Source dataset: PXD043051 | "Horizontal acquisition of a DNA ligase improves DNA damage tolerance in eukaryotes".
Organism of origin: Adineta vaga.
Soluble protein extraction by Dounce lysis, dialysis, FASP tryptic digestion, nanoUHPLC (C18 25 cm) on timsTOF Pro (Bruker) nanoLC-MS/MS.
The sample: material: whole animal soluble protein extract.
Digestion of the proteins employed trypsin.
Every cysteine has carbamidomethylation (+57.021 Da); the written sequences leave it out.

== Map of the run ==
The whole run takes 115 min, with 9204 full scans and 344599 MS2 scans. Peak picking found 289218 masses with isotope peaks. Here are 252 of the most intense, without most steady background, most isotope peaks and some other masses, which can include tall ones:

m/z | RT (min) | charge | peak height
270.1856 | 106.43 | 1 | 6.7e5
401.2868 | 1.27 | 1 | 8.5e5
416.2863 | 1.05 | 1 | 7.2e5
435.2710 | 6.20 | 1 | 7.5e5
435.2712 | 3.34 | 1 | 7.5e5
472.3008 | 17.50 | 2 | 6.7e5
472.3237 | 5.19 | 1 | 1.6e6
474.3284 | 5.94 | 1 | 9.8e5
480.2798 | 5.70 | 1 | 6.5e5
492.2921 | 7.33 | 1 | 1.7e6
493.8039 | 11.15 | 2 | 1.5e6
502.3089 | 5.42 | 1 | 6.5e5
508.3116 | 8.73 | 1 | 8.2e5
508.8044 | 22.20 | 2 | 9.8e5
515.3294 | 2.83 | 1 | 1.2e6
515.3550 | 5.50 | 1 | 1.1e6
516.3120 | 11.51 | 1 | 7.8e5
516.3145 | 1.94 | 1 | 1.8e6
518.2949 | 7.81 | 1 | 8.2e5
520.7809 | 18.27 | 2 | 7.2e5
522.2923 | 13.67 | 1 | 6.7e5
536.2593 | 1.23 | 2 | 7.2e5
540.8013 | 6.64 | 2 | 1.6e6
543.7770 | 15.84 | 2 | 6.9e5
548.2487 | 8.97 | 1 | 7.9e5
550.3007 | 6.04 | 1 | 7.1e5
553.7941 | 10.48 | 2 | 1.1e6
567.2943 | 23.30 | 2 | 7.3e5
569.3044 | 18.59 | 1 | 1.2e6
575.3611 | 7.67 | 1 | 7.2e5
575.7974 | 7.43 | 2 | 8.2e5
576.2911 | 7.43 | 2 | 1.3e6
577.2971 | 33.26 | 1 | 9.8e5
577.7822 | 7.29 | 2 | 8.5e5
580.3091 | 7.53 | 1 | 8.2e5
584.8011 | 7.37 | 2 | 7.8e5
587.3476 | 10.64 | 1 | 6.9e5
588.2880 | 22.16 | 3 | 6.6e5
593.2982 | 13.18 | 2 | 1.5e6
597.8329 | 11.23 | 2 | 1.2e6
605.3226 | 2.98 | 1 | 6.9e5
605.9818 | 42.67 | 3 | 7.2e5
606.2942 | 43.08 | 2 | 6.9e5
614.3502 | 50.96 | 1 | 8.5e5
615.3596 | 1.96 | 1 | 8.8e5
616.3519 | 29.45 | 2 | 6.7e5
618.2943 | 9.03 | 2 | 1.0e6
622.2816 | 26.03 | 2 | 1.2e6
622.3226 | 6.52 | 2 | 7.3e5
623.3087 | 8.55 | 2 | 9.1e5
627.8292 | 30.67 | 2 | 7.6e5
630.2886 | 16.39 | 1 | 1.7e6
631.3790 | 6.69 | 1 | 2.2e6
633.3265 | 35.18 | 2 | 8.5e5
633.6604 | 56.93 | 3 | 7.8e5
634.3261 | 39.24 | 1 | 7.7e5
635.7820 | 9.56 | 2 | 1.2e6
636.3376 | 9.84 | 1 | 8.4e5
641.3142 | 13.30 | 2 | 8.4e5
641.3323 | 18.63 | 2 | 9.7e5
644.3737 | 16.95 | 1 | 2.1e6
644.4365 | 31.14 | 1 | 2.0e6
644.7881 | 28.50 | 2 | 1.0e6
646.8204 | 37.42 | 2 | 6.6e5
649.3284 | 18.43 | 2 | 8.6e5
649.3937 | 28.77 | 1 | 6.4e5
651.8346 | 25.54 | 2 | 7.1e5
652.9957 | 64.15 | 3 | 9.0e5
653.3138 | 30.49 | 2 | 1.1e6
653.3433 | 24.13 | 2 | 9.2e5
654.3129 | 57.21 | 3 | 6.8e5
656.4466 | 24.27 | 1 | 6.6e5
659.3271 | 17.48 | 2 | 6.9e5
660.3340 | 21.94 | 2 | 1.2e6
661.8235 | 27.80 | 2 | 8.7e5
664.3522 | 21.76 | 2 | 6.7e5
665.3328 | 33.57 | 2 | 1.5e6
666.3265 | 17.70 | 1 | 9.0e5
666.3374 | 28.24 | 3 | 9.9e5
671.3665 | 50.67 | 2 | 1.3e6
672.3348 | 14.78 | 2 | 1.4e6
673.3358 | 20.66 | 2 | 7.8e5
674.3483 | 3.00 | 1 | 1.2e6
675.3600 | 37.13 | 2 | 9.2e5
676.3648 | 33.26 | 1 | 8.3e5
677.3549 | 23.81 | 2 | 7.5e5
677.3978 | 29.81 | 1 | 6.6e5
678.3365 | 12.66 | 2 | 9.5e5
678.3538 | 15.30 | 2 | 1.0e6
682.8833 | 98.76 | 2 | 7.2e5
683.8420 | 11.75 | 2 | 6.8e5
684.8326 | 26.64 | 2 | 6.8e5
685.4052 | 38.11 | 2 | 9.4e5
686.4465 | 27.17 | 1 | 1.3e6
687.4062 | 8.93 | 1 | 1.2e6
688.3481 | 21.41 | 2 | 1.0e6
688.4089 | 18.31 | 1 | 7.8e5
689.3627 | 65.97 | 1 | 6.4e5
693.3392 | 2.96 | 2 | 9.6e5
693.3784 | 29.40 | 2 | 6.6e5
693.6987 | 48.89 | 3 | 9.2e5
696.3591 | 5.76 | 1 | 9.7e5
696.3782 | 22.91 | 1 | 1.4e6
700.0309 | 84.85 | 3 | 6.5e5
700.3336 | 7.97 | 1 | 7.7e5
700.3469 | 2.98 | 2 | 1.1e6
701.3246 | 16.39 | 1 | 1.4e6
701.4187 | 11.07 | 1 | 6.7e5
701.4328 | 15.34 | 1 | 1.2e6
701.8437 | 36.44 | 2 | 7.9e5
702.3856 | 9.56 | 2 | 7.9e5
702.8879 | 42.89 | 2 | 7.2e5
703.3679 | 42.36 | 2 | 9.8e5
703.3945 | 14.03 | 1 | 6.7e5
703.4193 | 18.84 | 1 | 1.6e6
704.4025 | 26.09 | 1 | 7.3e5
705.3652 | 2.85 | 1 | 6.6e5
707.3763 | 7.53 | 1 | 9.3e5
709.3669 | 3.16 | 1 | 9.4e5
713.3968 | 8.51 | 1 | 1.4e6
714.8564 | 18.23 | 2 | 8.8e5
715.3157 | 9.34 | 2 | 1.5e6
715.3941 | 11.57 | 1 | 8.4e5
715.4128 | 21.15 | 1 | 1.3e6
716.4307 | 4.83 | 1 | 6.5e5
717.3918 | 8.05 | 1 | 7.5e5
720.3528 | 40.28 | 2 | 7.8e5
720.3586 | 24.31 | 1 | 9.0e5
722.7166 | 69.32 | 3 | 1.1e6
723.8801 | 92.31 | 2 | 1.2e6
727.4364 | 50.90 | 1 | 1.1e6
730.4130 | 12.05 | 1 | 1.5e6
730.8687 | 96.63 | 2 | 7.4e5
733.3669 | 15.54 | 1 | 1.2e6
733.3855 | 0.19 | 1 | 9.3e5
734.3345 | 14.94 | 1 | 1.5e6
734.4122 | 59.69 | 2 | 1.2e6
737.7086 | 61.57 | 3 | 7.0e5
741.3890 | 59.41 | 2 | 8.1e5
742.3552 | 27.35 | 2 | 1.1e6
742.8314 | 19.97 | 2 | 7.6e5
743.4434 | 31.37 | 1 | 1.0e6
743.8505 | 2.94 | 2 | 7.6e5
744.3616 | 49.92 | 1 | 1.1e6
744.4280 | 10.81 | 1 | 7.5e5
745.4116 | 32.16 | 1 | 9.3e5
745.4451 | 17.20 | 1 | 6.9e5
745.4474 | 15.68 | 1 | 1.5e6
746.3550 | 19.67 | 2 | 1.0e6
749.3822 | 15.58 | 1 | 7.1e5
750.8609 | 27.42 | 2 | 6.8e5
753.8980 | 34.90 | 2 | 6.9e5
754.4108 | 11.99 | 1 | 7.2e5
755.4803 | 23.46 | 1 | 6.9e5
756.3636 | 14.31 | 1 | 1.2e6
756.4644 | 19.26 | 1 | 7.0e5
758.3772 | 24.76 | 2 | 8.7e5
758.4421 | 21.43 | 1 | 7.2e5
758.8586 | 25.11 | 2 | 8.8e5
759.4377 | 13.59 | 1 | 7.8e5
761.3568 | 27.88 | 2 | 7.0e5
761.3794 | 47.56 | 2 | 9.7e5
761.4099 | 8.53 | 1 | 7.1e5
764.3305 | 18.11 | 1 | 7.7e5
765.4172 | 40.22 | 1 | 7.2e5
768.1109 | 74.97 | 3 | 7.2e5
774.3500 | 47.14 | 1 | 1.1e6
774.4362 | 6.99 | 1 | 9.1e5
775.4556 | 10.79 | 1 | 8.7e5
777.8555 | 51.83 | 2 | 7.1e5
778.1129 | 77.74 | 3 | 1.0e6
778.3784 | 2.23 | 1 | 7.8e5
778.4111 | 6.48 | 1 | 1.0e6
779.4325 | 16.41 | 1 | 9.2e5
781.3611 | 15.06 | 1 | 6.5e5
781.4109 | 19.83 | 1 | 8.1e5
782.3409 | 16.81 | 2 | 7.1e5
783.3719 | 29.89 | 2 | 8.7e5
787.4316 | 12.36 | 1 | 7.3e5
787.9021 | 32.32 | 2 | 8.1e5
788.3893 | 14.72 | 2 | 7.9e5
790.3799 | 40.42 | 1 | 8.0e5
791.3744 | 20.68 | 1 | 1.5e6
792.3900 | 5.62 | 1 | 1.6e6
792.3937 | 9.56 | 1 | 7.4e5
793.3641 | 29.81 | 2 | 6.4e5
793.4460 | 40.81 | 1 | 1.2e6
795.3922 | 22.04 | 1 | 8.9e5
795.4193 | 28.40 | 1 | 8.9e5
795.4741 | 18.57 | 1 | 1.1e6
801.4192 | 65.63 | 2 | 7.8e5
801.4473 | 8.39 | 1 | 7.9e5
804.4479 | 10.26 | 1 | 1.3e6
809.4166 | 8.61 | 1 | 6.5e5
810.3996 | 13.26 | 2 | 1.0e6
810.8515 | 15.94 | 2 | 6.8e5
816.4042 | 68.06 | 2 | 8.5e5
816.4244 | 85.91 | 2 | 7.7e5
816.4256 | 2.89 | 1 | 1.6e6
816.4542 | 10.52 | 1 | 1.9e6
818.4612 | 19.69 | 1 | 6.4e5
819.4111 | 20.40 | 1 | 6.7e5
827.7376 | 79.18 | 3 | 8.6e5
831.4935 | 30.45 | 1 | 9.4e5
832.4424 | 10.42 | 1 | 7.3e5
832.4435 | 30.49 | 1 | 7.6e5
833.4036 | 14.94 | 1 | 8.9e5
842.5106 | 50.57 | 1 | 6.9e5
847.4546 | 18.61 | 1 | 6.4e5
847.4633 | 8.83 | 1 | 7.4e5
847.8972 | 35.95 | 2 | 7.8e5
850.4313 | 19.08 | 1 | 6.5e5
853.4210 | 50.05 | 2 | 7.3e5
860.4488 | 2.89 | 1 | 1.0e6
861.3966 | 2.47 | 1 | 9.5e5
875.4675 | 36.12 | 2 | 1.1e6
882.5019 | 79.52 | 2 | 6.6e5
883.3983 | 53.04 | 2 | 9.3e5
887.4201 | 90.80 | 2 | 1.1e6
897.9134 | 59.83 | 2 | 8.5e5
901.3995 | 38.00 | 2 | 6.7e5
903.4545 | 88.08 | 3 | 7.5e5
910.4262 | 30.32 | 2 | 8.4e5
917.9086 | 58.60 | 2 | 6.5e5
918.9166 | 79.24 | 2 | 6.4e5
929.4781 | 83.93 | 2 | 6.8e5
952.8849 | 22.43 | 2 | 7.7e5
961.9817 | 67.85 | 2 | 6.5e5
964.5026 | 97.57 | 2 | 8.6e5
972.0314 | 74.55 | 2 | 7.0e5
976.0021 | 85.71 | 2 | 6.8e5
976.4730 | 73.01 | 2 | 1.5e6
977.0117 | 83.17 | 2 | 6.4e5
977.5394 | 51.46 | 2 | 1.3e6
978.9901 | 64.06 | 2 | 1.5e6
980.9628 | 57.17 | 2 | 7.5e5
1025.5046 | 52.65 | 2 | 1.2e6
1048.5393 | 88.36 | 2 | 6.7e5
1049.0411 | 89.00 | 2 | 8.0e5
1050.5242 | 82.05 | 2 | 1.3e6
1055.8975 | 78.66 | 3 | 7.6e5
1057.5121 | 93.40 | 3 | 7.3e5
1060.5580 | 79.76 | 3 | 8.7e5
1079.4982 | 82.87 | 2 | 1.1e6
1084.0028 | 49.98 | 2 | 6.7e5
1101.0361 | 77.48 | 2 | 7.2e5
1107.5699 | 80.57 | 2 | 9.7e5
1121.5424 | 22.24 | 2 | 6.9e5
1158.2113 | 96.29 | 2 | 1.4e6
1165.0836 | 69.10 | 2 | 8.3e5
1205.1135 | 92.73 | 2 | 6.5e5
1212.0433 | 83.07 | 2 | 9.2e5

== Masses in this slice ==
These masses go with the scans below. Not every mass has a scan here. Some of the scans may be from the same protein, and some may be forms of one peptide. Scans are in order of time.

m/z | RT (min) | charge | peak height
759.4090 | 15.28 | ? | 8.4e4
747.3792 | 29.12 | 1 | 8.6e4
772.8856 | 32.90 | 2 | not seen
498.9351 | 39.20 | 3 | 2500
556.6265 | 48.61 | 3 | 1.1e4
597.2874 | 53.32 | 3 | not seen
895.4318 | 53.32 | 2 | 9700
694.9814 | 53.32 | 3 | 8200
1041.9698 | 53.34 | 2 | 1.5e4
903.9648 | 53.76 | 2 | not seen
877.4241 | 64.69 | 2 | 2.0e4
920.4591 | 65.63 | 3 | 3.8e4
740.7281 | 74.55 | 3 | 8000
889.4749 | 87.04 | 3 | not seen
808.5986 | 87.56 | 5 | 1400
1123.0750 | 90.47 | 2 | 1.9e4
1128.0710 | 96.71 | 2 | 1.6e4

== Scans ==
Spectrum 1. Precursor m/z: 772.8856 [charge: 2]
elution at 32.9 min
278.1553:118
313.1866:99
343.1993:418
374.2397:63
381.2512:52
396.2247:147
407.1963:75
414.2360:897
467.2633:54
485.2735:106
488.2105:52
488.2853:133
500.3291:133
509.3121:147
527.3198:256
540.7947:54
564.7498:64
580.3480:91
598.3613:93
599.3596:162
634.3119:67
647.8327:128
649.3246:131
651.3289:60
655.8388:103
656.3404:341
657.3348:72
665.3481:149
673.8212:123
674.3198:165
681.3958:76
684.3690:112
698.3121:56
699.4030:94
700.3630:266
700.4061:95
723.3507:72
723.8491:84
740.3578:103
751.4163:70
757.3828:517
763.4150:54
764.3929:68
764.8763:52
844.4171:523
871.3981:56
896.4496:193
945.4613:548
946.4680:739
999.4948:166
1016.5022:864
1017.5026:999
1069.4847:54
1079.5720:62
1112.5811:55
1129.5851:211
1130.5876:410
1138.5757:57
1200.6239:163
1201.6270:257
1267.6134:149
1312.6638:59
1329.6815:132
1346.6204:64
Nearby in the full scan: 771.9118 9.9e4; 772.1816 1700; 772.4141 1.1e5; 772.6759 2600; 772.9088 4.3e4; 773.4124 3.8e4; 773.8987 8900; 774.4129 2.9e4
Best candidate: VVAEERPDLEEMK
Certainty: 0.99
Peak identities:
278.1553:118 = y2
313.1866:99 = unknown
343.1993:418 = unknown
374.2397:63 = unknown
381.2512:52 = unknown
396.2247:147 = unknown
407.1963:75 = y3
414.2360:897 = unknown
467.2633:54 = unknown
485.2735:106 = unknown
488.2105:52 = unknown
488.2853:133 = unknown
500.3291:133 = unknown
509.3121:147 = unknown
527.3198:256 = unknown
540.7947:54 = unknown
564.7498:64 = unknown
580.3480:91 = unknown
598.3613:93 = unknown
599.3596:162 = unknown
634.3119:67 = b11^2
647.8327:128 = unknown
649.3246:131 = y5
651.3289:60 = unknown
655.8388:103 = unknown
656.3404:341 = unknown
657.3348:72 = unknown
665.3481:149 = unknown
673.8212:123 = y11^2
674.3198:165 = y11^2 M+1
681.3958:76 = unknown
684.3690:112 = b6
698.3121:56 = unknown
699.4030:94 = unknown
700.3630:266 = unknown
700.4061:95 = unknown
723.3507:72 = y12^2
723.8491:84 = y12^2 M+1
740.3578:103 = unknown
751.4163:70 = unknown
757.3828:517 = unknown
763.4150:54 = b7-H2O
764.3929:68 = b7-NH3
764.8763:52 = unknown
844.4171:523 = unknown
871.3981:56 = unknown
896.4496:193 = b8
945.4613:548 = unknown
946.4680:739 = unknown
999.4948:166 = y8-H2O
1016.5022:864 = unknown
1017.5026:999 = y8
1069.4847:54 = unknown
1079.5720:62 = unknown
1112.5811:55 = unknown
1129.5851:211 = unknown
1130.5876:410 = unknown
1138.5757:57 = b10
1200.6239:163 = unknown
1201.6270:257 = unknown
1267.6134:149 = b11
1312.6638:59 = unknown
1329.6815:132 = unknown
1346.6204:64 = y11
Likely co-fragmented peptide: TIQAIATSGPDNQVK [z=2] - b3 343.1993, y3 374.2397, b4 414.2360, y4 488.2853, b5 527.3198, b7 699.4030, y6 700.3630, y7 757.3828, y8 844.4171, y9 945.4613, y10 1016.5022, y11 1129.5851, y12 1200.6239

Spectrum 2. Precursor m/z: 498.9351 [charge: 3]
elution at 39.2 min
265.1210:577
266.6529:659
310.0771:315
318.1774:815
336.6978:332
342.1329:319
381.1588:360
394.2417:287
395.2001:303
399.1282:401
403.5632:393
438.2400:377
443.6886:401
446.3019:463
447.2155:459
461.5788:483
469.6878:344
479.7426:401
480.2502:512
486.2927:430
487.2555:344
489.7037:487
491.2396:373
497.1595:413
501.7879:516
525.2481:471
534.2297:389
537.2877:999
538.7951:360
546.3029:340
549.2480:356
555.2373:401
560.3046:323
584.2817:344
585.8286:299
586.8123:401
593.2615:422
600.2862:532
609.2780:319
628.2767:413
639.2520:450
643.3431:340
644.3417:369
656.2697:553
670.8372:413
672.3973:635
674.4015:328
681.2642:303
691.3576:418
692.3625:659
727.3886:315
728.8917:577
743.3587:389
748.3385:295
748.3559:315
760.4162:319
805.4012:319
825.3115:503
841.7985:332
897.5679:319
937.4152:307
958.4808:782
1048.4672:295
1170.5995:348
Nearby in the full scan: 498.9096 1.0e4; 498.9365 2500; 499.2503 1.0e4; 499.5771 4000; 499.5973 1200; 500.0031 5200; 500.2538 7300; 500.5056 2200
Best candidate: LPNPHYTPEISVK
Certainty: 0.90
Peak identities:
265.1210:577 = unknown
266.6529:659 = unknown
310.0771:315 = unknown
318.1774:815 = unknown
336.6978:332 = y6^2
342.1329:319 = unknown
381.1588:360 = unknown
394.2417:287 = unknown
395.2001:303 = unknown
399.1282:401 = unknown
403.5632:393 = unknown
438.2400:377 = unknown
443.6886:401 = unknown
446.3019:463 = y4
447.2155:459 = unknown
461.5788:483 = unknown
469.6878:344 = unknown
479.7426:401 = unknown
480.2502:512 = unknown
486.2927:430 = unknown
487.2555:344 = unknown
489.7037:487 = unknown
491.2396:373 = unknown
497.1595:413 = unknown
501.7879:516 = unknown
525.2481:471 = b9^2
534.2297:389 = unknown
537.2877:999 = y9^2
538.7951:360 = unknown
546.3029:340 = unknown
549.2480:356 = unknown
555.2373:401 = unknown
560.3046:323 = unknown
584.2817:344 = unknown
585.8286:299 = unknown
586.8123:401 = unknown
593.2615:422 = unknown
600.2862:532 = unknown
609.2780:319 = unknown
628.2767:413 = unknown
639.2520:450 = unknown
643.3431:340 = unknown
644.3417:369 = unknown
656.2697:553 = unknown
670.8372:413 = unknown
672.3973:635 = y6
674.4015:328 = unknown
681.2642:303 = unknown
691.3576:418 = y12^2
692.3625:659 = unknown
727.3886:315 = unknown
728.8917:577 = unknown
743.3587:389 = unknown
748.3385:295 = unknown
748.3559:315 = unknown
760.4162:319 = unknown
805.4012:319 = b7-H2O
825.3115:503 = unknown
841.7985:332 = unknown
897.5679:319 = unknown
937.4152:307 = unknown
958.4808:782 = unknown
1048.4672:295 = unknown
1170.5995:348 = y10

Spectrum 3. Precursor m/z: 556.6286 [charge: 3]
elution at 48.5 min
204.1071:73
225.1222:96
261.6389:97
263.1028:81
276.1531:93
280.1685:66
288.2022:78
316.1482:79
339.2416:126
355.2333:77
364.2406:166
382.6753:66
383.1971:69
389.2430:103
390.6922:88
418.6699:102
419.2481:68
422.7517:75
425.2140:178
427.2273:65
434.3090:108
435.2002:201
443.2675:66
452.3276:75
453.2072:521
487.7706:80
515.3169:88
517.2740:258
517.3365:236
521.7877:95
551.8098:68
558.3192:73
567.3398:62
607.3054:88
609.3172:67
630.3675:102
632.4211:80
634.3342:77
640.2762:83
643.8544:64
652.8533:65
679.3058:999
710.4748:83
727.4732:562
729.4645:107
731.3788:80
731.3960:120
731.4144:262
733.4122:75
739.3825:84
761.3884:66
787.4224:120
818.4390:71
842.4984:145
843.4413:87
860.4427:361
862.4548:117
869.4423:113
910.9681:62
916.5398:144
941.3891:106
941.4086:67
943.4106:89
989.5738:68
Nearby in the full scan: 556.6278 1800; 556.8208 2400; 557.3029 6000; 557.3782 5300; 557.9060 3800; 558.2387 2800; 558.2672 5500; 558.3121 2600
Best candidate: unidentified

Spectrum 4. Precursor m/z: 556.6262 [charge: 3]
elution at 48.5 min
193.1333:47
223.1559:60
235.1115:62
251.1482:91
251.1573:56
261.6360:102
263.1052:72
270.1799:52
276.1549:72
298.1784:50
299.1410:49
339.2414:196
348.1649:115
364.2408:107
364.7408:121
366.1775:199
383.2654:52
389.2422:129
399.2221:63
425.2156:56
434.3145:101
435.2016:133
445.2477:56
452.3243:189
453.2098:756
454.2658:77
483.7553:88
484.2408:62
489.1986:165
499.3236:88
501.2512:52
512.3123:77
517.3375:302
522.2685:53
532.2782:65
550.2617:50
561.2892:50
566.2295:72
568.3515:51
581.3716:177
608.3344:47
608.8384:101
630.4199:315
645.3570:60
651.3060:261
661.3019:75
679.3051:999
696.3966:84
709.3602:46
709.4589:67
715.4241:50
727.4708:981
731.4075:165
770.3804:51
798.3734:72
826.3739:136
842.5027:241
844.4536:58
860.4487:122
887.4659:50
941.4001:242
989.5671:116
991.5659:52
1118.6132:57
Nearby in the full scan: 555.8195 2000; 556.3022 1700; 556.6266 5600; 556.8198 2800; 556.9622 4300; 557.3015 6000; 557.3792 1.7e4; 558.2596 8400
Best candidate: no peptide assigned

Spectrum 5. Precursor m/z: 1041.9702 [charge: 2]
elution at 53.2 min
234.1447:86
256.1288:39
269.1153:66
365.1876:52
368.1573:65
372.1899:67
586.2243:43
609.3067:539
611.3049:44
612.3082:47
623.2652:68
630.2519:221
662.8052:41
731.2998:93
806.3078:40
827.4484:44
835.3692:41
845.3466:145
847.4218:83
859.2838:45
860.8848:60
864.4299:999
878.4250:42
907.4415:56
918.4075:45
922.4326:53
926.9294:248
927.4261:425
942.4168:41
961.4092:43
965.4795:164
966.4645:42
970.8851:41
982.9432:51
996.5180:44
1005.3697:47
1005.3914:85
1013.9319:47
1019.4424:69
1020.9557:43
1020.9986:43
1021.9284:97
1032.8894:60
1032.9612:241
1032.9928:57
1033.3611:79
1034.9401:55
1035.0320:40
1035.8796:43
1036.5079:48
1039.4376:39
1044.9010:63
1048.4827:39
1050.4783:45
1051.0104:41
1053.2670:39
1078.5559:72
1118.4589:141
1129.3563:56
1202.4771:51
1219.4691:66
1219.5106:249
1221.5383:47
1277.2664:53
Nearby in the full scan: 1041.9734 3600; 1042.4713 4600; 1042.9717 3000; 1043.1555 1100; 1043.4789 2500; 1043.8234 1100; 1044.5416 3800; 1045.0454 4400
Best candidate: unassigned

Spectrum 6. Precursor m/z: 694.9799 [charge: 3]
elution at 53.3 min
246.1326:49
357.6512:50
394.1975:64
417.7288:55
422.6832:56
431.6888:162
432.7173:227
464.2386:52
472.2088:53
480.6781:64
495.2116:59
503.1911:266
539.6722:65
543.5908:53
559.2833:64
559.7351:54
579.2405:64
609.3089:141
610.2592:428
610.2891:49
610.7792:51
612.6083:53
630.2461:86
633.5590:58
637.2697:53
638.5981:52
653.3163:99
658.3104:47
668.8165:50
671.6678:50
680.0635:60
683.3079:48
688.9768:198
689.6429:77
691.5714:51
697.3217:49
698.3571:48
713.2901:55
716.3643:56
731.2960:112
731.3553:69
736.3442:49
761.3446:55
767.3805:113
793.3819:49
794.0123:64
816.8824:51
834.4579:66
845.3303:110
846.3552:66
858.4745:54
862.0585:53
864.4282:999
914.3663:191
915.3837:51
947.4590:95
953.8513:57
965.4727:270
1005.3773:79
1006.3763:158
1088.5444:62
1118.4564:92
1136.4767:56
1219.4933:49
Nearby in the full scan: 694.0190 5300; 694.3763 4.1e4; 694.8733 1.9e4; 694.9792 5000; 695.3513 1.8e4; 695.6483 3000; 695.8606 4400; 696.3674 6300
Best candidate: unknown

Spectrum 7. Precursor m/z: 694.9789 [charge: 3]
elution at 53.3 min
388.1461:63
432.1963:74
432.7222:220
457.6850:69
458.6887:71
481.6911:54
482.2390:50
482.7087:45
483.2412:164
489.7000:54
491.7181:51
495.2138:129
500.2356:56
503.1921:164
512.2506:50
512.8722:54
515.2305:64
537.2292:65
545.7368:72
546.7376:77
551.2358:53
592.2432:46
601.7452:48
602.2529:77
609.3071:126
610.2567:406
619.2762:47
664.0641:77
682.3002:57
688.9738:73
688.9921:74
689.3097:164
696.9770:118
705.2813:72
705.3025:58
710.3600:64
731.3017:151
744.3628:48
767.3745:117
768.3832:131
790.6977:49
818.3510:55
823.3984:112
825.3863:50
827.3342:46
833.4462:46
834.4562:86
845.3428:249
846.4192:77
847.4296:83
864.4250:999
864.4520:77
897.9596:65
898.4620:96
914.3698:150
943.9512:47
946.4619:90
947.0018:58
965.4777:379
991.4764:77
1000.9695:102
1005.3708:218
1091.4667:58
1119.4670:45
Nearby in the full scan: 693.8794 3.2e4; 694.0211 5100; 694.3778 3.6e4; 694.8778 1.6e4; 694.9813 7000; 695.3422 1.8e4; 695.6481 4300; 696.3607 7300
Best candidate: none found

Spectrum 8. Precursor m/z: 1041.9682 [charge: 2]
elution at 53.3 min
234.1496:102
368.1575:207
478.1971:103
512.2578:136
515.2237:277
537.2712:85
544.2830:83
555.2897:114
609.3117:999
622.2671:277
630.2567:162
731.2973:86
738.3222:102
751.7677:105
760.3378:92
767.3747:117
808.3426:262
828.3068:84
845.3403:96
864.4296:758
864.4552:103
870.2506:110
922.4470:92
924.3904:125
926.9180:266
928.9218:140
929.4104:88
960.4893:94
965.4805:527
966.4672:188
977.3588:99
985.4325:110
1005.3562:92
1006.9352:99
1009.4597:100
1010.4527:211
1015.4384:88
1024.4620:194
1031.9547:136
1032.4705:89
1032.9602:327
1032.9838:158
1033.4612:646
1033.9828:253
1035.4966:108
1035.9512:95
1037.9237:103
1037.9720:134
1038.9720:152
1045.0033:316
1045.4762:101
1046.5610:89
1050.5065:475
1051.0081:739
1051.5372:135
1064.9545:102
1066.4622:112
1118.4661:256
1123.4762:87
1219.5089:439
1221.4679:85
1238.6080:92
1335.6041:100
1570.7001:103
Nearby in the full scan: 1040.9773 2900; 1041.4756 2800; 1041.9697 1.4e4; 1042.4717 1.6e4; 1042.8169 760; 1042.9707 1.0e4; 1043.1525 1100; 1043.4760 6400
Best candidate: unknown

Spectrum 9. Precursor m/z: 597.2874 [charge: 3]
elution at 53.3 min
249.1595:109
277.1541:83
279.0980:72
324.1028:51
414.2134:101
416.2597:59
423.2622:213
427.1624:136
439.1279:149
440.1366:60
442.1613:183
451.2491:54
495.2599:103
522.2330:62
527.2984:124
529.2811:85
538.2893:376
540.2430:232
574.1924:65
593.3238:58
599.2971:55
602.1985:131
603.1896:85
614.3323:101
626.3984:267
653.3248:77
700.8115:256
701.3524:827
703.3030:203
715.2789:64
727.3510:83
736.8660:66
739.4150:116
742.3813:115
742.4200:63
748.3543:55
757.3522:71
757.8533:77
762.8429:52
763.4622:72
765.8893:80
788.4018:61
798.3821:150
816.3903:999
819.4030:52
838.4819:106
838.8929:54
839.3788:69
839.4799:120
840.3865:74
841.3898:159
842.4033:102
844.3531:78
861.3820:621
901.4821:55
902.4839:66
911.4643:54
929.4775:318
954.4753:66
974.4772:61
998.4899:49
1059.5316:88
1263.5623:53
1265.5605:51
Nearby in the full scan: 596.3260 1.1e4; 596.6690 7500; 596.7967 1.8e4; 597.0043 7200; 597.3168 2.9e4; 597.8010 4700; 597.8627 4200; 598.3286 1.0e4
Best candidate: no reliable match

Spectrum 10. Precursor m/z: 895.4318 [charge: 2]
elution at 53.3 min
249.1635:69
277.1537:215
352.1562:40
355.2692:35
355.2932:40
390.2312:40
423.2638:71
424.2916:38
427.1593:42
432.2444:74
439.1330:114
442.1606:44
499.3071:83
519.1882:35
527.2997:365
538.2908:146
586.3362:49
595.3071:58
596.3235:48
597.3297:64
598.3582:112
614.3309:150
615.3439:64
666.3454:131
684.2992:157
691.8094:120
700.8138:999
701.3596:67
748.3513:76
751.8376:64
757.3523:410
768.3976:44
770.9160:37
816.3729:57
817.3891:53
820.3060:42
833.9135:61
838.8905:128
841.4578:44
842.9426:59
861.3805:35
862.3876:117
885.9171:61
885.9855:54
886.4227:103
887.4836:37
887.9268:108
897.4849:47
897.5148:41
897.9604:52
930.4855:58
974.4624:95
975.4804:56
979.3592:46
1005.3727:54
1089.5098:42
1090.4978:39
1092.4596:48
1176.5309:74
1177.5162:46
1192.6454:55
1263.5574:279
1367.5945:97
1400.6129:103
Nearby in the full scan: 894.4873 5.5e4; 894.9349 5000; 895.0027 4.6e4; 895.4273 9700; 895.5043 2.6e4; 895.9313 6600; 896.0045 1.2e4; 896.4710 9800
Best candidate: none found

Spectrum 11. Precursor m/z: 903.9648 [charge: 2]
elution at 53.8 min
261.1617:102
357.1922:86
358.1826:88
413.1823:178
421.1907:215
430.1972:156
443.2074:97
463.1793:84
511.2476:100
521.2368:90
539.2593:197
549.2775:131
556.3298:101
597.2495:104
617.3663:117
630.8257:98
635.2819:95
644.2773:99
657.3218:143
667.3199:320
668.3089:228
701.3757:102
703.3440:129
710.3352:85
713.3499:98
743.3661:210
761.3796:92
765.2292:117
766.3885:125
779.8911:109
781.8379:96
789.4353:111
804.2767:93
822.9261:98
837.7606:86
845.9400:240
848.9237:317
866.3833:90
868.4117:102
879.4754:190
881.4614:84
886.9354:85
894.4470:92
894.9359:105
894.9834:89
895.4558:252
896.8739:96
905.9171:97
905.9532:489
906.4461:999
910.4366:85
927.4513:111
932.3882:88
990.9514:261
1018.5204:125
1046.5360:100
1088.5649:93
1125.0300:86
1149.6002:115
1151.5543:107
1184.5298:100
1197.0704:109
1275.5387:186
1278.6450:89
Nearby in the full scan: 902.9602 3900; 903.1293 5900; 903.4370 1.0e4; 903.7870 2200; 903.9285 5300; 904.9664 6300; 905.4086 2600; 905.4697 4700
Best candidate: DNLSVQNGVIVQYSNR at M+1
Certainty: 0.90
Peak identities:
261.1617:102 = unknown
357.1922:86 = unknown
358.1826:88 = y3-H2O
413.1823:178 = unknown
421.1907:215 = unknown
430.1972:156 = b4
443.2074:97 = unknown
463.1793:84 = unknown
511.2476:100 = b5-H2O
521.2368:90 = y4-H2O
539.2593:197 = y4
549.2775:131 = unknown
556.3298:101 = unknown
597.2495:104 = unknown
617.3663:117 = unknown
630.8257:98 = y11-NH3^2
635.2819:95 = unknown
644.2773:99 = unknown
657.3218:143 = b6
667.3199:320 = y5
668.3089:228 = unknown
701.3757:102 = unknown
703.3440:129 = unknown
710.3352:85 = unknown
713.3499:98 = unknown
743.3661:210 = unknown
761.3796:92 = unknown
765.2292:117 = unknown
766.3885:125 = y6
779.8911:109 = unknown
781.8379:96 = unknown
789.4353:111 = unknown
804.2767:93 = unknown
822.9261:98 = unknown
837.7606:86 = unknown
845.9400:240 = y15^2
848.9237:317 = unknown
866.3833:90 = unknown
868.4117:102 = unknown
879.4754:190 = y7
881.4614:84 = unknown
886.9354:85 = unknown
894.4470:92 = p-H2O^2
894.9359:105 = p-NH3^2
894.9834:89 = unknown
895.4558:252 = unknown
896.8739:96 = unknown
905.9171:97 = unknown
905.9532:489 = unknown
906.4461:999 = unknown
910.4366:85 = b9-NH3
927.4513:111 = b9
932.3882:88 = unknown
990.9514:261 = unknown
1018.5204:125 = y9-NH3
1046.5360:100 = unknown
1088.5649:93 = unknown
1125.0300:86 = unknown
1149.6002:115 = y10
1151.5543:107 = unknown
1184.5298:100 = unknown
1197.0704:109 = unknown
1275.5387:186 = unknown
1278.6450:89 = unknown

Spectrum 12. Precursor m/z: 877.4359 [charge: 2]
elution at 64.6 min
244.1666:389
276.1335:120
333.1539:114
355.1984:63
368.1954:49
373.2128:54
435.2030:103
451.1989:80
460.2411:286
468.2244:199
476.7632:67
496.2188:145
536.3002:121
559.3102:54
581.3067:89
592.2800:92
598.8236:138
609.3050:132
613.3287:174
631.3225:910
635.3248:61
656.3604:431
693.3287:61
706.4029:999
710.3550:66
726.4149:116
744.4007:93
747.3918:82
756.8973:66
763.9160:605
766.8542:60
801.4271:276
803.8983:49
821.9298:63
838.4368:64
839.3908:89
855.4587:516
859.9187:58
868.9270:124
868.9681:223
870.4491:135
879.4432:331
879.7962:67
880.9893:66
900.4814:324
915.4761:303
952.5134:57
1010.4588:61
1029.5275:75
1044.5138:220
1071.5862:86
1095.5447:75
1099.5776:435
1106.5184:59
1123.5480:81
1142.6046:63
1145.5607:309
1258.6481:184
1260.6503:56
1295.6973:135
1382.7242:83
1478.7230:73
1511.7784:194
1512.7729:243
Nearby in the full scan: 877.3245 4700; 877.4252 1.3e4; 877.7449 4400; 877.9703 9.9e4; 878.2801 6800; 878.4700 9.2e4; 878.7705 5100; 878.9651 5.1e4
Best candidate: FQGYLTENGIPVMER
Certainty: 0.99
Peak identities:
244.1666:389 = unknown
276.1335:120 = b2
333.1539:114 = b3
355.1984:63 = unknown
368.1954:49 = unknown
373.2128:54 = unknown
435.2030:103 = y3
451.1989:80 = unknown
460.2411:286 = unknown
468.2244:199 = a4
476.7632:67 = unknown
496.2188:145 = b4
536.3002:121 = unknown
559.3102:54 = unknown
581.3067:89 = a5
592.2800:92 = b5-NH3
598.8236:138 = unknown
609.3050:132 = b5
613.3287:174 = unknown
631.3225:910 = y5
635.3248:61 = unknown
656.3604:431 = unknown
693.3287:61 = b6-NH3
706.4029:999 = unknown
710.3550:66 = b6
726.4149:116 = unknown
744.4007:93 = y6
747.3918:82 = unknown
756.8973:66 = unknown
763.9160:605 = unknown
766.8542:60 = unknown
801.4271:276 = y7
803.8983:49 = y14^2
821.9298:63 = unknown
838.4368:64 = unknown
839.3908:89 = b7
855.4587:516 = unknown
859.9187:58 = unknown
868.9270:124 = p-NH3^2
868.9681:223 = unknown
870.4491:135 = unknown
879.4432:331 = unknown
879.7962:67 = unknown
880.9893:66 = unknown
900.4814:324 = unknown
915.4761:303 = y8
952.5134:57 = unknown
1010.4588:61 = b9
1029.5275:75 = unknown
1044.5138:220 = y9
1071.5862:86 = unknown
1095.5447:75 = a10
1099.5776:435 = unknown
1106.5184:59 = b10-NH3
1123.5480:81 = b10
1142.6046:63 = unknown
1145.5607:309 = y10
1258.6481:184 = y11
1260.6503:56 = unknown
1295.6973:135 = unknown
1382.7242:83 = unknown
1478.7230:73 = y13
1511.7784:194 = unknown
1512.7729:243 = unknown
Likely co-fragmented peptide: IDDLRLEPFPVSEPK [z=2] - y2 244.1666, y4 460.2411, y5 559.3102, b5 613.3287, y6 656.3604, b6 726.4149, b7 855.4587, y8 900.4814, b8 952.5134, y9 1029.5275, b9 1099.5776, y10 1142.6046, b11 1295.6973, b12 1382.7242, b13 1511.7784

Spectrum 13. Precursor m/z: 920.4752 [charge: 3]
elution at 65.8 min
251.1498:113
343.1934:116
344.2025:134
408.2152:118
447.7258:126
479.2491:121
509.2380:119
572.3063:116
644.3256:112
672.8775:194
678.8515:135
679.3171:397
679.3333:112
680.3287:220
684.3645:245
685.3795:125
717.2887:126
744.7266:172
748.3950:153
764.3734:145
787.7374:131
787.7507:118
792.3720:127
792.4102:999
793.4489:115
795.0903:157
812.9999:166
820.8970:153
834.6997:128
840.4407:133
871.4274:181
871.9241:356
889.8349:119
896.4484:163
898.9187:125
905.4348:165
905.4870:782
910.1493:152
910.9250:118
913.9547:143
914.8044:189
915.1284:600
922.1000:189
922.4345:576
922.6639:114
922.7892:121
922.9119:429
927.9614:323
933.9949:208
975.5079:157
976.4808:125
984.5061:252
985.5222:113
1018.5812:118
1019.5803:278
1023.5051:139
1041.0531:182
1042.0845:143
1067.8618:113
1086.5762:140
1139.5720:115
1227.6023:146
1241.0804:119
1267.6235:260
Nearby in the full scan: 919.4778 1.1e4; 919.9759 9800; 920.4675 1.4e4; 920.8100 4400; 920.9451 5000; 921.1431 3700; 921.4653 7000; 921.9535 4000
Relative to scan 1, this peptide measures about 1214.65 Da heavier. Recurring here: scan 1's b6, b8 and b11.
Best candidate: VVAEERPDLEEMKNTLIISNATMR
Certainty: 0.90
Peak identities:
251.1498:113 = unknown
343.1934:116 = unknown
344.2025:134 = unknown
408.2152:118 = unknown
447.7258:126 = unknown
479.2491:121 = unknown
509.2380:119 = unknown
572.3063:116 = unknown
644.3256:112 = unknown
672.8775:194 = y12-NH3^2
678.8515:135 = unknown
679.3171:397 = y6
679.3333:112 = unknown
680.3287:220 = unknown
684.3645:245 = b6
685.3795:125 = unknown
717.2887:126 = unknown
744.7266:172 = unknown
748.3950:153 = unknown
764.3734:145 = unknown
787.7374:131 = unknown
787.7507:118 = unknown
792.3720:127 = unknown
792.4102:999 = y7
793.4489:115 = unknown
795.0903:157 = unknown
812.9999:166 = unknown
820.8970:153 = b14^2
834.6997:128 = unknown
840.4407:133 = unknown
871.4274:181 = b15^2
871.9241:356 = b15^2 M+1
889.8349:119 = unknown
896.4484:163 = b8
898.9187:125 = unknown
905.4348:165 = unknown
905.4870:782 = y8
910.1493:152 = unknown
910.9250:118 = unknown
913.9547:143 = unknown
914.8044:189 = p-NH3^3
915.1284:600 = unknown
922.1000:189 = unknown
922.4345:576 = unknown
922.6639:114 = unknown
922.7892:121 = unknown
922.9119:429 = unknown
927.9614:323 = b16^2
933.9949:208 = unknown
975.5079:157 = b17-H2O^2
976.4808:125 = unknown
984.5061:252 = b17^2
985.5222:113 = unknown
1018.5812:118 = y9
1019.5803:278 = unknown
1023.5051:139 = unknown
1041.0531:182 = b18^2
1042.0845:143 = unknown
1067.8618:113 = unknown
1086.5762:140 = unknown
1139.5720:115 = unknown
1227.6023:146 = unknown
1241.0804:119 = unknown
1267.6235:260 = b11

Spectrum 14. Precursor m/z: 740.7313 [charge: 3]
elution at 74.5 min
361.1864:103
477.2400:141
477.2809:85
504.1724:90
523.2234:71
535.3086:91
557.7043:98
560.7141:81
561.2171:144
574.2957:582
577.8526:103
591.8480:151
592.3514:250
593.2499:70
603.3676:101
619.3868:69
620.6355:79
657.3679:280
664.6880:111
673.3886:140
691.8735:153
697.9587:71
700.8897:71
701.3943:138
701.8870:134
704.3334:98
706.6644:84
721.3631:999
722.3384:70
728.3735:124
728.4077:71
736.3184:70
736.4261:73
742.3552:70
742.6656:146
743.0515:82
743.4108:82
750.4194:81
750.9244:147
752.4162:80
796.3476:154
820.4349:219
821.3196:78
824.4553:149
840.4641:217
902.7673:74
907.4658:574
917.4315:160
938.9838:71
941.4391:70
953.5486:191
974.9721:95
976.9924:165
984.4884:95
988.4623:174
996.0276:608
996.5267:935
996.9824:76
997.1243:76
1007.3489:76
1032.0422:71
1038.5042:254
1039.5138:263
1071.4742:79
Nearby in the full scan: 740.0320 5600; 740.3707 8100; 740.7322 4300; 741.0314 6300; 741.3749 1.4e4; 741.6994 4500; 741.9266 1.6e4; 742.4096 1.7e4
Best candidate: TKPFKPLEQLMSVFPSQSR
Certainty: 0.90
Peak identities:
361.1864:103 = y6^2
477.2400:141 = y4
477.2809:85 = unknown
504.1724:90 = unknown
523.2234:71 = unknown
535.3086:91 = b9^2
557.7043:98 = unknown
560.7141:81 = unknown
561.2171:144 = unknown
574.2957:582 = y5
577.8526:103 = unknown
591.8480:151 = b10^2
592.3514:250 = unknown
593.2499:70 = unknown
603.3676:101 = unknown
619.3868:69 = unknown
620.6355:79 = unknown
657.3679:280 = b11^2
664.6880:111 = unknown
673.3886:140 = unknown
691.8735:153 = b12-H2O^2
697.9587:71 = unknown
700.8897:71 = b12^2
701.3943:138 = unknown
701.8870:134 = unknown
704.3334:98 = y6-NH3
706.6644:84 = unknown
721.3631:999 = y6
722.3384:70 = unknown
728.3735:124 = unknown
728.4077:71 = unknown
736.3184:70 = unknown
736.4261:73 = unknown
742.3552:70 = unknown
742.6656:146 = unknown
743.0515:82 = unknown
743.4108:82 = unknown
750.4194:81 = b13^2
750.9244:147 = unknown
752.4162:80 = unknown
796.3476:154 = unknown
820.4349:219 = y7
821.3196:78 = unknown
824.4553:149 = unknown
840.4641:217 = unknown
902.7673:74 = unknown
907.4658:574 = y8
917.4315:160 = unknown
938.9838:71 = y16-NH3^2
941.4391:70 = unknown
953.5486:191 = unknown
974.9721:95 = unknown
976.9924:165 = unknown
984.4884:95 = unknown
988.4623:174 = unknown
996.0276:608 = y17^2
996.5267:935 = y17^2 M+1
996.9824:76 = unknown
997.1243:76 = unknown
1007.3489:76 = unknown
1032.0422:71 = unknown
1038.5042:254 = y9
1039.5138:263 = y9 M+1
1071.4742:79 = unknown

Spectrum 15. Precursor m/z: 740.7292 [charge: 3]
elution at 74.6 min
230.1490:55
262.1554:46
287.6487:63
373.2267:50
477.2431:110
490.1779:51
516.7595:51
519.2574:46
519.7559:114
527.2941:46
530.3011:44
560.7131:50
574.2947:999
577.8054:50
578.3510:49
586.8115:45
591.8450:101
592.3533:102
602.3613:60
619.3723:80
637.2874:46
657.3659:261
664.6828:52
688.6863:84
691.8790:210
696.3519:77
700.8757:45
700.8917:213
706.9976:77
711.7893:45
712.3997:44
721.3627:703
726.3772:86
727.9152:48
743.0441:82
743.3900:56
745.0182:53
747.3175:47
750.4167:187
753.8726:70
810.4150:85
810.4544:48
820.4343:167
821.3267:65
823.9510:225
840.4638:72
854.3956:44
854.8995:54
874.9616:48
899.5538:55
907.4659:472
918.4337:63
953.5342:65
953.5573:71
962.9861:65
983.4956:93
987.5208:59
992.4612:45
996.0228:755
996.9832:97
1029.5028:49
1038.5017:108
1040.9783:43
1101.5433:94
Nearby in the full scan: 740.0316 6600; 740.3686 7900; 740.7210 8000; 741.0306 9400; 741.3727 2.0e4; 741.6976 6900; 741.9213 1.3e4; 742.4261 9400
The same precursor as scan 14 and at about the same time. Recurring here: scan 14's b13^2, y4, y5, y6, y7, y8, y9 and y17^2.
Best candidate: TKPFKPLEQLMSVFPSQSR
Certainty: 0.90
Peak identities:
230.1490:55 = b2
262.1554:46 = y2
287.6487:63 = y5^2
373.2267:50 = unknown
477.2431:110 = y4
490.1779:51 = unknown
516.7595:51 = unknown
519.2574:46 = unknown
519.7559:114 = y9^2
527.2941:46 = unknown
530.3011:44 = unknown
560.7131:50 = unknown
574.2947:999 = y5
577.8054:50 = unknown
578.3510:49 = unknown
586.8115:45 = unknown
591.8450:101 = b10^2
592.3533:102 = unknown
602.3613:60 = b5
619.3723:80 = unknown
637.2874:46 = unknown
657.3659:261 = b11^2
664.6828:52 = unknown
688.6863:84 = unknown
691.8790:210 = b12-H2O^2
696.3519:77 = unknown
700.8757:45 = unknown
700.8917:213 = b12^2
706.9976:77 = unknown
711.7893:45 = unknown
712.3997:44 = internal PFKPLE
721.3627:703 = y6
726.3772:86 = unknown
727.9152:48 = unknown
743.0441:82 = unknown
743.3900:56 = unknown
745.0182:53 = unknown
747.3175:47 = unknown
750.4167:187 = b13^2
753.8726:70 = unknown
810.4150:85 = unknown
810.4544:48 = unknown
820.4343:167 = y7
821.3267:65 = unknown
823.9510:225 = b14^2
840.4638:72 = unknown
854.3956:44 = unknown
854.8995:54 = unknown
874.9616:48 = unknown
899.5538:55 = unknown
907.4659:472 = y8
918.4337:63 = unknown
953.5342:65 = unknown
953.5573:71 = unknown
962.9861:65 = unknown
983.4956:93 = unknown
987.5208:59 = y17-NH3^2
992.4612:45 = unknown
996.0228:755 = y17^2
996.9832:97 = unknown
1029.5028:49 = unknown
1038.5017:108 = y9
1040.9783:43 = unknown
1101.5433:94 = unknown

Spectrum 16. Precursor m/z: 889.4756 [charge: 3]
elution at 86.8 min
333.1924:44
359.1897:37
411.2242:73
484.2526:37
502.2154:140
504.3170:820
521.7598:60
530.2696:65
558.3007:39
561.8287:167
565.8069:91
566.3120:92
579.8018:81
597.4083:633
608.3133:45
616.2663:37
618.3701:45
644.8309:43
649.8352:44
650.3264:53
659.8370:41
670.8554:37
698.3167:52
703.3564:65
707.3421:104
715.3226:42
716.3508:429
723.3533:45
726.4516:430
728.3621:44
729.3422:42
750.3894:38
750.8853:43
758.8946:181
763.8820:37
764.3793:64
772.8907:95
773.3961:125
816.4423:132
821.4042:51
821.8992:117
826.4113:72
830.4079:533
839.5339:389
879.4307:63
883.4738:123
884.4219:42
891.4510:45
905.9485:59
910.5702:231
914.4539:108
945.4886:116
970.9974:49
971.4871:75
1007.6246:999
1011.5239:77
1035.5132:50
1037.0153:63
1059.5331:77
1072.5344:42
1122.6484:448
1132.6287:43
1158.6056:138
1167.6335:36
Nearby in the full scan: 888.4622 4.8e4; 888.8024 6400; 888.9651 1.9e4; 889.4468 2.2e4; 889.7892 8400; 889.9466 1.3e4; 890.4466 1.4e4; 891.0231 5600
Best candidate: FGKPCLLENVGTDIDPALEPVLLR
Certainty: 0.99
Peak identities:
333.1924:44 = b3
359.1897:37 = unknown
411.2242:73 = internal PALE
484.2526:37 = unknown
502.2154:140 = unknown
504.3170:820 = y9^2
521.7598:60 = b9-NH3^2
530.2696:65 = b9^2
558.3007:39 = unknown
561.8287:167 = y10^2
565.8069:91 = unknown
566.3120:92 = unknown
579.8018:81 = b10^2
597.4083:633 = y5
608.3133:45 = b11^2
616.2663:37 = unknown
618.3701:45 = y11^2
644.8309:43 = unknown
649.8352:44 = b12-H2O^2
650.3264:53 = b12-NH3^2
659.8370:41 = unknown
670.8554:37 = unknown
698.3167:52 = unknown
703.3564:65 = b6
707.3421:104 = b13-H2O^2
715.3226:42 = unknown
716.3508:429 = b13^2
723.3533:45 = unknown
726.4516:430 = y6
728.3621:44 = unknown
729.3422:42 = unknown
750.3894:38 = unknown
750.8853:43 = unknown
758.8946:181 = unknown
763.8820:37 = b14-H2O^2
764.3793:64 = b14-NH3^2
772.8907:95 = b14^2
773.3961:125 = b14^2 M+1
816.4423:132 = b7
821.4042:51 = b15-H2O^2
821.8992:117 = b15-NH3^2
826.4113:72 = unknown
830.4079:533 = b15^2
839.5339:389 = y7
879.4307:63 = unknown
883.4738:123 = p-H2O^3
884.4219:42 = unknown
891.4510:45 = unknown
905.9485:59 = b17-NH3^2
910.5702:231 = y8
914.4539:108 = b17^2
945.4886:116 = b8
970.9974:49 = b18^2
971.4871:75 = unknown
1007.6246:999 = y9
1011.5239:77 = unknown
1035.5132:50 = b19^2
1037.0153:63 = unknown
1059.5331:77 = b9
1072.5344:42 = unknown
1122.6484:448 = y10
1132.6287:43 = unknown
1158.6056:138 = b10
1167.6335:36 = y21^2

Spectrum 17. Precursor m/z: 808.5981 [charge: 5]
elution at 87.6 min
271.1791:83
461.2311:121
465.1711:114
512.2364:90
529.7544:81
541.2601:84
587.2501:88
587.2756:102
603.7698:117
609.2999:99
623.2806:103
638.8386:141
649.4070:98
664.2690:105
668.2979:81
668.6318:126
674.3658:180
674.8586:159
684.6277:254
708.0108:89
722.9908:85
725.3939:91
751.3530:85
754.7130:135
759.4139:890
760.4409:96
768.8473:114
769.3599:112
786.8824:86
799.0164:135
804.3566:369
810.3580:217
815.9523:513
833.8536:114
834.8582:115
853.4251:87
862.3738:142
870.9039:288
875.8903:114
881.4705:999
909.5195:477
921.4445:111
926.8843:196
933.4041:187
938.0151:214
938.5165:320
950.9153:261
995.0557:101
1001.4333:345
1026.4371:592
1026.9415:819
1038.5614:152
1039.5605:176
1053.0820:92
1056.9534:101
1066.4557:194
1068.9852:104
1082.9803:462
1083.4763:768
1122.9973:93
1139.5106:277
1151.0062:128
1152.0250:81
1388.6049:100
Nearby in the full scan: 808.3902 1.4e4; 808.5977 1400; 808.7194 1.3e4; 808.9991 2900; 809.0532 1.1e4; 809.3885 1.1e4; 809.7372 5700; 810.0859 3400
Best candidate: AQPDHDPNTHHVLCGADADLIMLGLATHEPYFTIIR
Certainty: 0.90
Peak identities:
271.1791:83 = y2-NH3
461.2311:121 = unknown
465.1711:114 = internal PDHD
512.2364:90 = unknown
529.7544:81 = unknown
541.2601:84 = unknown
587.2501:88 = unknown
587.2756:102 = unknown
603.7698:117 = unknown
609.2999:99 = unknown
623.2806:103 = unknown
638.8386:141 = y10^2
649.4070:98 = y5
664.2690:105 = b6
668.2979:81 = unknown
668.6318:126 = unknown
674.3658:180 = unknown
674.8586:159 = unknown
684.6277:254 = b19^3
708.0108:89 = unknown
722.9908:85 = unknown
725.3939:91 = y19^3
751.3530:85 = unknown
754.7130:135 = unknown
759.4139:890 = y13^2
760.4409:96 = unknown
768.8473:114 = unknown
769.3599:112 = unknown
786.8824:86 = unknown
799.0164:135 = unknown
804.3566:369 = unknown
810.3580:217 = unknown
815.9523:513 = y14^2
833.8536:114 = unknown
834.8582:115 = unknown
853.4251:87 = unknown
862.3738:142 = unknown
870.9039:288 = unknown
875.8903:114 = b16^2
881.4705:999 = y15^2
909.5195:477 = y7
921.4445:111 = unknown
926.8843:196 = unknown
933.4041:187 = b17^2
938.0151:214 = y16^2
938.5165:320 = y16^2 M+1
950.9153:261 = unknown
995.0557:101 = unknown
1001.4333:345 = unknown
1026.4371:592 = b19^2
1026.9415:819 = b19^2 M+1
1038.5614:152 = y8
1039.5605:176 = y8 M+1
1053.0820:92 = unknown
1056.9534:101 = unknown
1066.4557:194 = unknown
1068.9852:104 = unknown
1082.9803:462 = b20^2
1083.4763:768 = b20^2 M+1
1122.9973:93 = unknown
1139.5106:277 = b21^2
1151.0062:128 = unknown
1152.0250:81 = unknown
1388.6049:100 = unknown

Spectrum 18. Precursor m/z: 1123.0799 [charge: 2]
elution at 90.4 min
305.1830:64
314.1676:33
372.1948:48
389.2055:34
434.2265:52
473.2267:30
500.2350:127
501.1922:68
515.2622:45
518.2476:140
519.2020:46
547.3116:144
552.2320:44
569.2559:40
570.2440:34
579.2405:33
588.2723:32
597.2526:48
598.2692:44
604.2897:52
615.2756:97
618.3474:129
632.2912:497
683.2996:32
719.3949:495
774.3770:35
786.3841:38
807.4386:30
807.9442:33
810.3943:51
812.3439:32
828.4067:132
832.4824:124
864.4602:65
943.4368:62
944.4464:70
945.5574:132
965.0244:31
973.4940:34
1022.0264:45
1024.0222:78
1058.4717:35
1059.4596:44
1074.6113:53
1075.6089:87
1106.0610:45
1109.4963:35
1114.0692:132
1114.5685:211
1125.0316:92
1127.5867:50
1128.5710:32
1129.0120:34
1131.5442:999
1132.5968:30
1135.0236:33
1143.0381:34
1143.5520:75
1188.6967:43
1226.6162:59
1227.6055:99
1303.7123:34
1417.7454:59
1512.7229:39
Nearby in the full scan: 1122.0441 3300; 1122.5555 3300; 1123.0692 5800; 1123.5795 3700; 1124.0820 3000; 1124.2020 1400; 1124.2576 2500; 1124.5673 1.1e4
Best candidate: none found

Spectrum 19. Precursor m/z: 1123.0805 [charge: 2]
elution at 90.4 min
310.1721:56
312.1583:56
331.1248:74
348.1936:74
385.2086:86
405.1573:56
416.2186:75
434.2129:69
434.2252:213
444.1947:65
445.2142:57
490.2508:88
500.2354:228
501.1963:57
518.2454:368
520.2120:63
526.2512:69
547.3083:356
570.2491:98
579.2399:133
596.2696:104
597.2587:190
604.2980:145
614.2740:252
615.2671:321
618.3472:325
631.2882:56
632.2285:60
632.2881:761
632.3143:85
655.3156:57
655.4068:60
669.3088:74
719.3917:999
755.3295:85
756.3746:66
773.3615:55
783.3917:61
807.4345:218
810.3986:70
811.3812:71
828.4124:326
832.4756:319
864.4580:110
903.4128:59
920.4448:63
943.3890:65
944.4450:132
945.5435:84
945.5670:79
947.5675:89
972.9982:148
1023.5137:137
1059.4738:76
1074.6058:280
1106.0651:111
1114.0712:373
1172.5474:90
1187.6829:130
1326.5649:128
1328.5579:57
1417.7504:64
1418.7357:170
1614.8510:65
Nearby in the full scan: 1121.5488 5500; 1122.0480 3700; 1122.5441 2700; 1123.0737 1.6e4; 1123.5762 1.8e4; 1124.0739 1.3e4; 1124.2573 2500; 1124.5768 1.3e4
Best candidate: no peptide assigned

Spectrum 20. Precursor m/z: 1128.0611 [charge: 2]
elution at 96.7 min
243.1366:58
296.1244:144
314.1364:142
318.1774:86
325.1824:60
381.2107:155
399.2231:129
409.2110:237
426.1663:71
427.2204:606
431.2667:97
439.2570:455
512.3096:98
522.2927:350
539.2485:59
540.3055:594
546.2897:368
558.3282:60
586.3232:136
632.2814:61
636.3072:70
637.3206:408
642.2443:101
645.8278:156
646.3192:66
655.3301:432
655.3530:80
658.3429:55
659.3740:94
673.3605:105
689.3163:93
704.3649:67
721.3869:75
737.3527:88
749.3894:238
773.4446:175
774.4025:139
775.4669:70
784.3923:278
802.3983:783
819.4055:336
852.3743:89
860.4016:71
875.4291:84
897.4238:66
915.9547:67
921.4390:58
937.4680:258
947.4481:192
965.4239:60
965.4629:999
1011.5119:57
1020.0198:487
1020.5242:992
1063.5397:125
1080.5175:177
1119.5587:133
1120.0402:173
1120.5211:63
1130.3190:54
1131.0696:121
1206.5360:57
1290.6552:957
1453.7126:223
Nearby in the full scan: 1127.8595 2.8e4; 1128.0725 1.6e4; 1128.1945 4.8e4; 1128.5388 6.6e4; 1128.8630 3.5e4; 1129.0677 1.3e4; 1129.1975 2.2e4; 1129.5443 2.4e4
Best candidate: ESPIIDFYPLNFCIDLNGK
Certainty: 0.99
Peak identities:
243.1366:58 = unknown
296.1244:144 = b3-H2O
314.1364:142 = b3
318.1774:86 = y3
325.1824:60 = unknown
381.2107:155 = unknown
399.2231:129 = a4
409.2110:237 = b4-H2O
426.1663:71 = internal DFY
427.2204:606 = b4
431.2667:97 = y4
439.2570:455 = internal PIID
512.3096:98 = a5
522.2927:350 = b5-H2O
539.2485:59 = internal IDFY
540.3055:594 = b5
546.2897:368 = y5
558.3282:60 = unknown
586.3232:136 = internal PIIDF
632.2814:61 = unknown
636.3072:70 = unknown
637.3206:408 = b6-H2O
642.2443:101 = unknown
645.8278:156 = y11^2
646.3192:66 = unknown
655.3301:432 = b6
655.3530:80 = unknown
658.3429:55 = unknown
659.3740:94 = y6
673.3605:105 = unknown
689.3163:93 = unknown
704.3649:67 = unknown
721.3869:75 = unknown
737.3527:88 = unknown
749.3894:238 = internal PIIDFY
773.4446:175 = unknown
774.4025:139 = a7
775.4669:70 = unknown
784.3923:278 = b7-H2O
802.3983:783 = b7
819.4055:336 = y7
852.3743:89 = unknown
860.4016:71 = unknown
875.4291:84 = unknown
897.4238:66 = unknown
915.9547:67 = unknown
921.4390:58 = unknown
937.4680:258 = a8
947.4481:192 = b8-H2O
965.4239:60 = unknown
965.4629:999 = b8
1011.5119:57 = y17-NH3^2
1020.0198:487 = y17^2
1020.5242:992 = y17^2 M+1
1063.5397:125 = y18^2
1080.5175:177 = y9
1119.5587:133 = p-NH3^2
1120.0402:173 = unknown
1120.5211:63 = unknown
1130.3190:54 = unknown
1131.0696:121 = unknown
1206.5360:57 = unknown
1290.6552:957 = y11
1453.7126:223 = y12

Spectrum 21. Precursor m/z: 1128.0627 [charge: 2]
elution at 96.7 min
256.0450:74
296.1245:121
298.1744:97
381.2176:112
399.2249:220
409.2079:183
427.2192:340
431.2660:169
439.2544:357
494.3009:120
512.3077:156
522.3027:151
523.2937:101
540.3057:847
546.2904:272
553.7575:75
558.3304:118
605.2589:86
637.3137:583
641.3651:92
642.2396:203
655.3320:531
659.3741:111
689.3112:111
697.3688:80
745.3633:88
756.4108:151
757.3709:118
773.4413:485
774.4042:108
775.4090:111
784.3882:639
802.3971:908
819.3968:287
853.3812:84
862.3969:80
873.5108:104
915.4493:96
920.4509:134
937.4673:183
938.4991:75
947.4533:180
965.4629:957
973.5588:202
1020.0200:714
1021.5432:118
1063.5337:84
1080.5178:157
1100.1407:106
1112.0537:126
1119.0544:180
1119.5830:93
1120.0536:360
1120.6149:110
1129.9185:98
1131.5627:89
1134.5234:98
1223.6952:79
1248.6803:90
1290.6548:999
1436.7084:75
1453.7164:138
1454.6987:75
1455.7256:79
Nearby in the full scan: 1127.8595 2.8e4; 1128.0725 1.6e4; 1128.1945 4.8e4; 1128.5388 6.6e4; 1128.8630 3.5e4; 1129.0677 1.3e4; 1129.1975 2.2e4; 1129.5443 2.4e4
Same precursor as scan 20 and at about the same time. The peaks in common include scan 20's y5, y6, y7, y9, y11, y12, y17^2 and y18^2.
Best candidate: ESPIIDFYPLNFCIDLNGK
Certainty: 0.99
Peak identities:
256.0450:74 = unknown
296.1245:121 = b3-H2O
298.1744:97 = internal SPI
381.2176:112 = unknown
399.2249:220 = a4
409.2079:183 = b4-H2O
427.2192:340 = b4
431.2660:169 = y4
439.2544:357 = internal PIID
494.3009:120 = unknown
512.3077:156 = a5
522.3027:151 = unknown
523.2937:101 = unknown
540.3057:847 = b5
546.2904:272 = y5
553.7575:75 = unknown
558.3304:118 = unknown
605.2589:86 = unknown
637.3137:583 = b6-H2O
641.3651:92 = y6-H2O
642.2396:203 = unknown
655.3320:531 = b6
659.3741:111 = y6
689.3112:111 = unknown
697.3688:80 = unknown
745.3633:88 = unknown
756.4108:151 = unknown
757.3709:118 = unknown
773.4413:485 = unknown
774.4042:108 = a7
775.4090:111 = unknown
784.3882:639 = b7-H2O
802.3971:908 = b7
819.3968:287 = y7
853.3812:84 = unknown
862.3969:80 = unknown
873.5108:104 = unknown
915.4493:96 = unknown
920.4509:134 = unknown
937.4673:183 = a8
938.4991:75 = unknown
947.4533:180 = b8-H2O
965.4629:957 = b8
973.5588:202 = unknown
1020.0200:714 = y17^2
1021.5432:118 = unknown
1063.5337:84 = y18^2
1080.5178:157 = y9
1100.1407:106 = unknown
1112.0537:126 = unknown
1119.0544:180 = p-H2O^2
1119.5830:93 = unknown
1120.0536:360 = unknown
1120.6149:110 = unknown
1129.9185:98 = unknown
1131.5627:89 = unknown
1134.5234:98 = unknown
1223.6952:79 = unknown
1248.6803:90 = unknown
1290.6548:999 = y11
1436.7084:75 = b12
1453.7164:138 = y12
1454.6987:75 = unknown
1455.7256:79 = unknown

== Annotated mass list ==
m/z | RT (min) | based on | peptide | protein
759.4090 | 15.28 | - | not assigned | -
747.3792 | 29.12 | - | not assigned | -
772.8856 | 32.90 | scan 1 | VVAEERPDLEEMK | Dynein heavy chain 1, axonemal (A0A813TSS1)
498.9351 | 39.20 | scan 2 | LPNPHYTPEISVK | Dynein heavy chain 1, axonemal (A0A813TSS1)
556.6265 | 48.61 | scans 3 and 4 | not assigned | -
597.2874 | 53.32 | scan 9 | not assigned | -
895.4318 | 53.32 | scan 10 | not assigned | -
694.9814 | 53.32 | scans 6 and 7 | not assigned | -
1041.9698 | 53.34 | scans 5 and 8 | not assigned | -
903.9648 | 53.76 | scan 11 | DNLSVQNGVIVQYSNR at M+1 | Dynein heavy chain 1, axonemal (A0A813TSS1)
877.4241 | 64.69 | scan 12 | FQGYLTENGIPVMER | 5'-3' exoribonuclease (A0A814U6J6)
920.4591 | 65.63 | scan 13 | VVAEERPDLEEMKNTLIISNATMR | Dynein heavy chain 1, axonemal (A0A813TSS1)
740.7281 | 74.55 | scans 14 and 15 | TKPFKPLEQLMSVFPSQSR | -
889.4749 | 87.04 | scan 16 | FGKPCLLENVGTDIDPALEPVLLR | Dynein heavy chain 1, axonemal (A0A813TSS1)
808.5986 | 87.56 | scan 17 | AQPDHDPNTHHVLCGADADLIMLGLATHEPYFTIIR | 5'-3' exoribonuclease (A0A814U6J6)
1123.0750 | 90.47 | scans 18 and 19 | not assigned | -
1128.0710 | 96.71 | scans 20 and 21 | ESPIIDFYPLNFCIDLNGK | 5'-3' exoribonuclease (A0A814U6J6)

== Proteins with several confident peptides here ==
- Scans 1, 2, 11, 13 and 16: 5 peptides of Dynein heavy chain 1, axonemal (EDS130_LOCUS5585, A0A813TSS1, Adineta ricciae). These scans cover residues 3267-3282, 3326-3349, 3381-3393 and 3414-3437 of its 3606 residues.
- Scans 12, 17, 20 and 21: 3 peptides of 5'-3' exoribonuclease (EDS130_LOCUS23720, A0A814U6J6, Adineta ricciae). These scans cover residues 244-279, 401-415 and 671-689 of its 973 residues.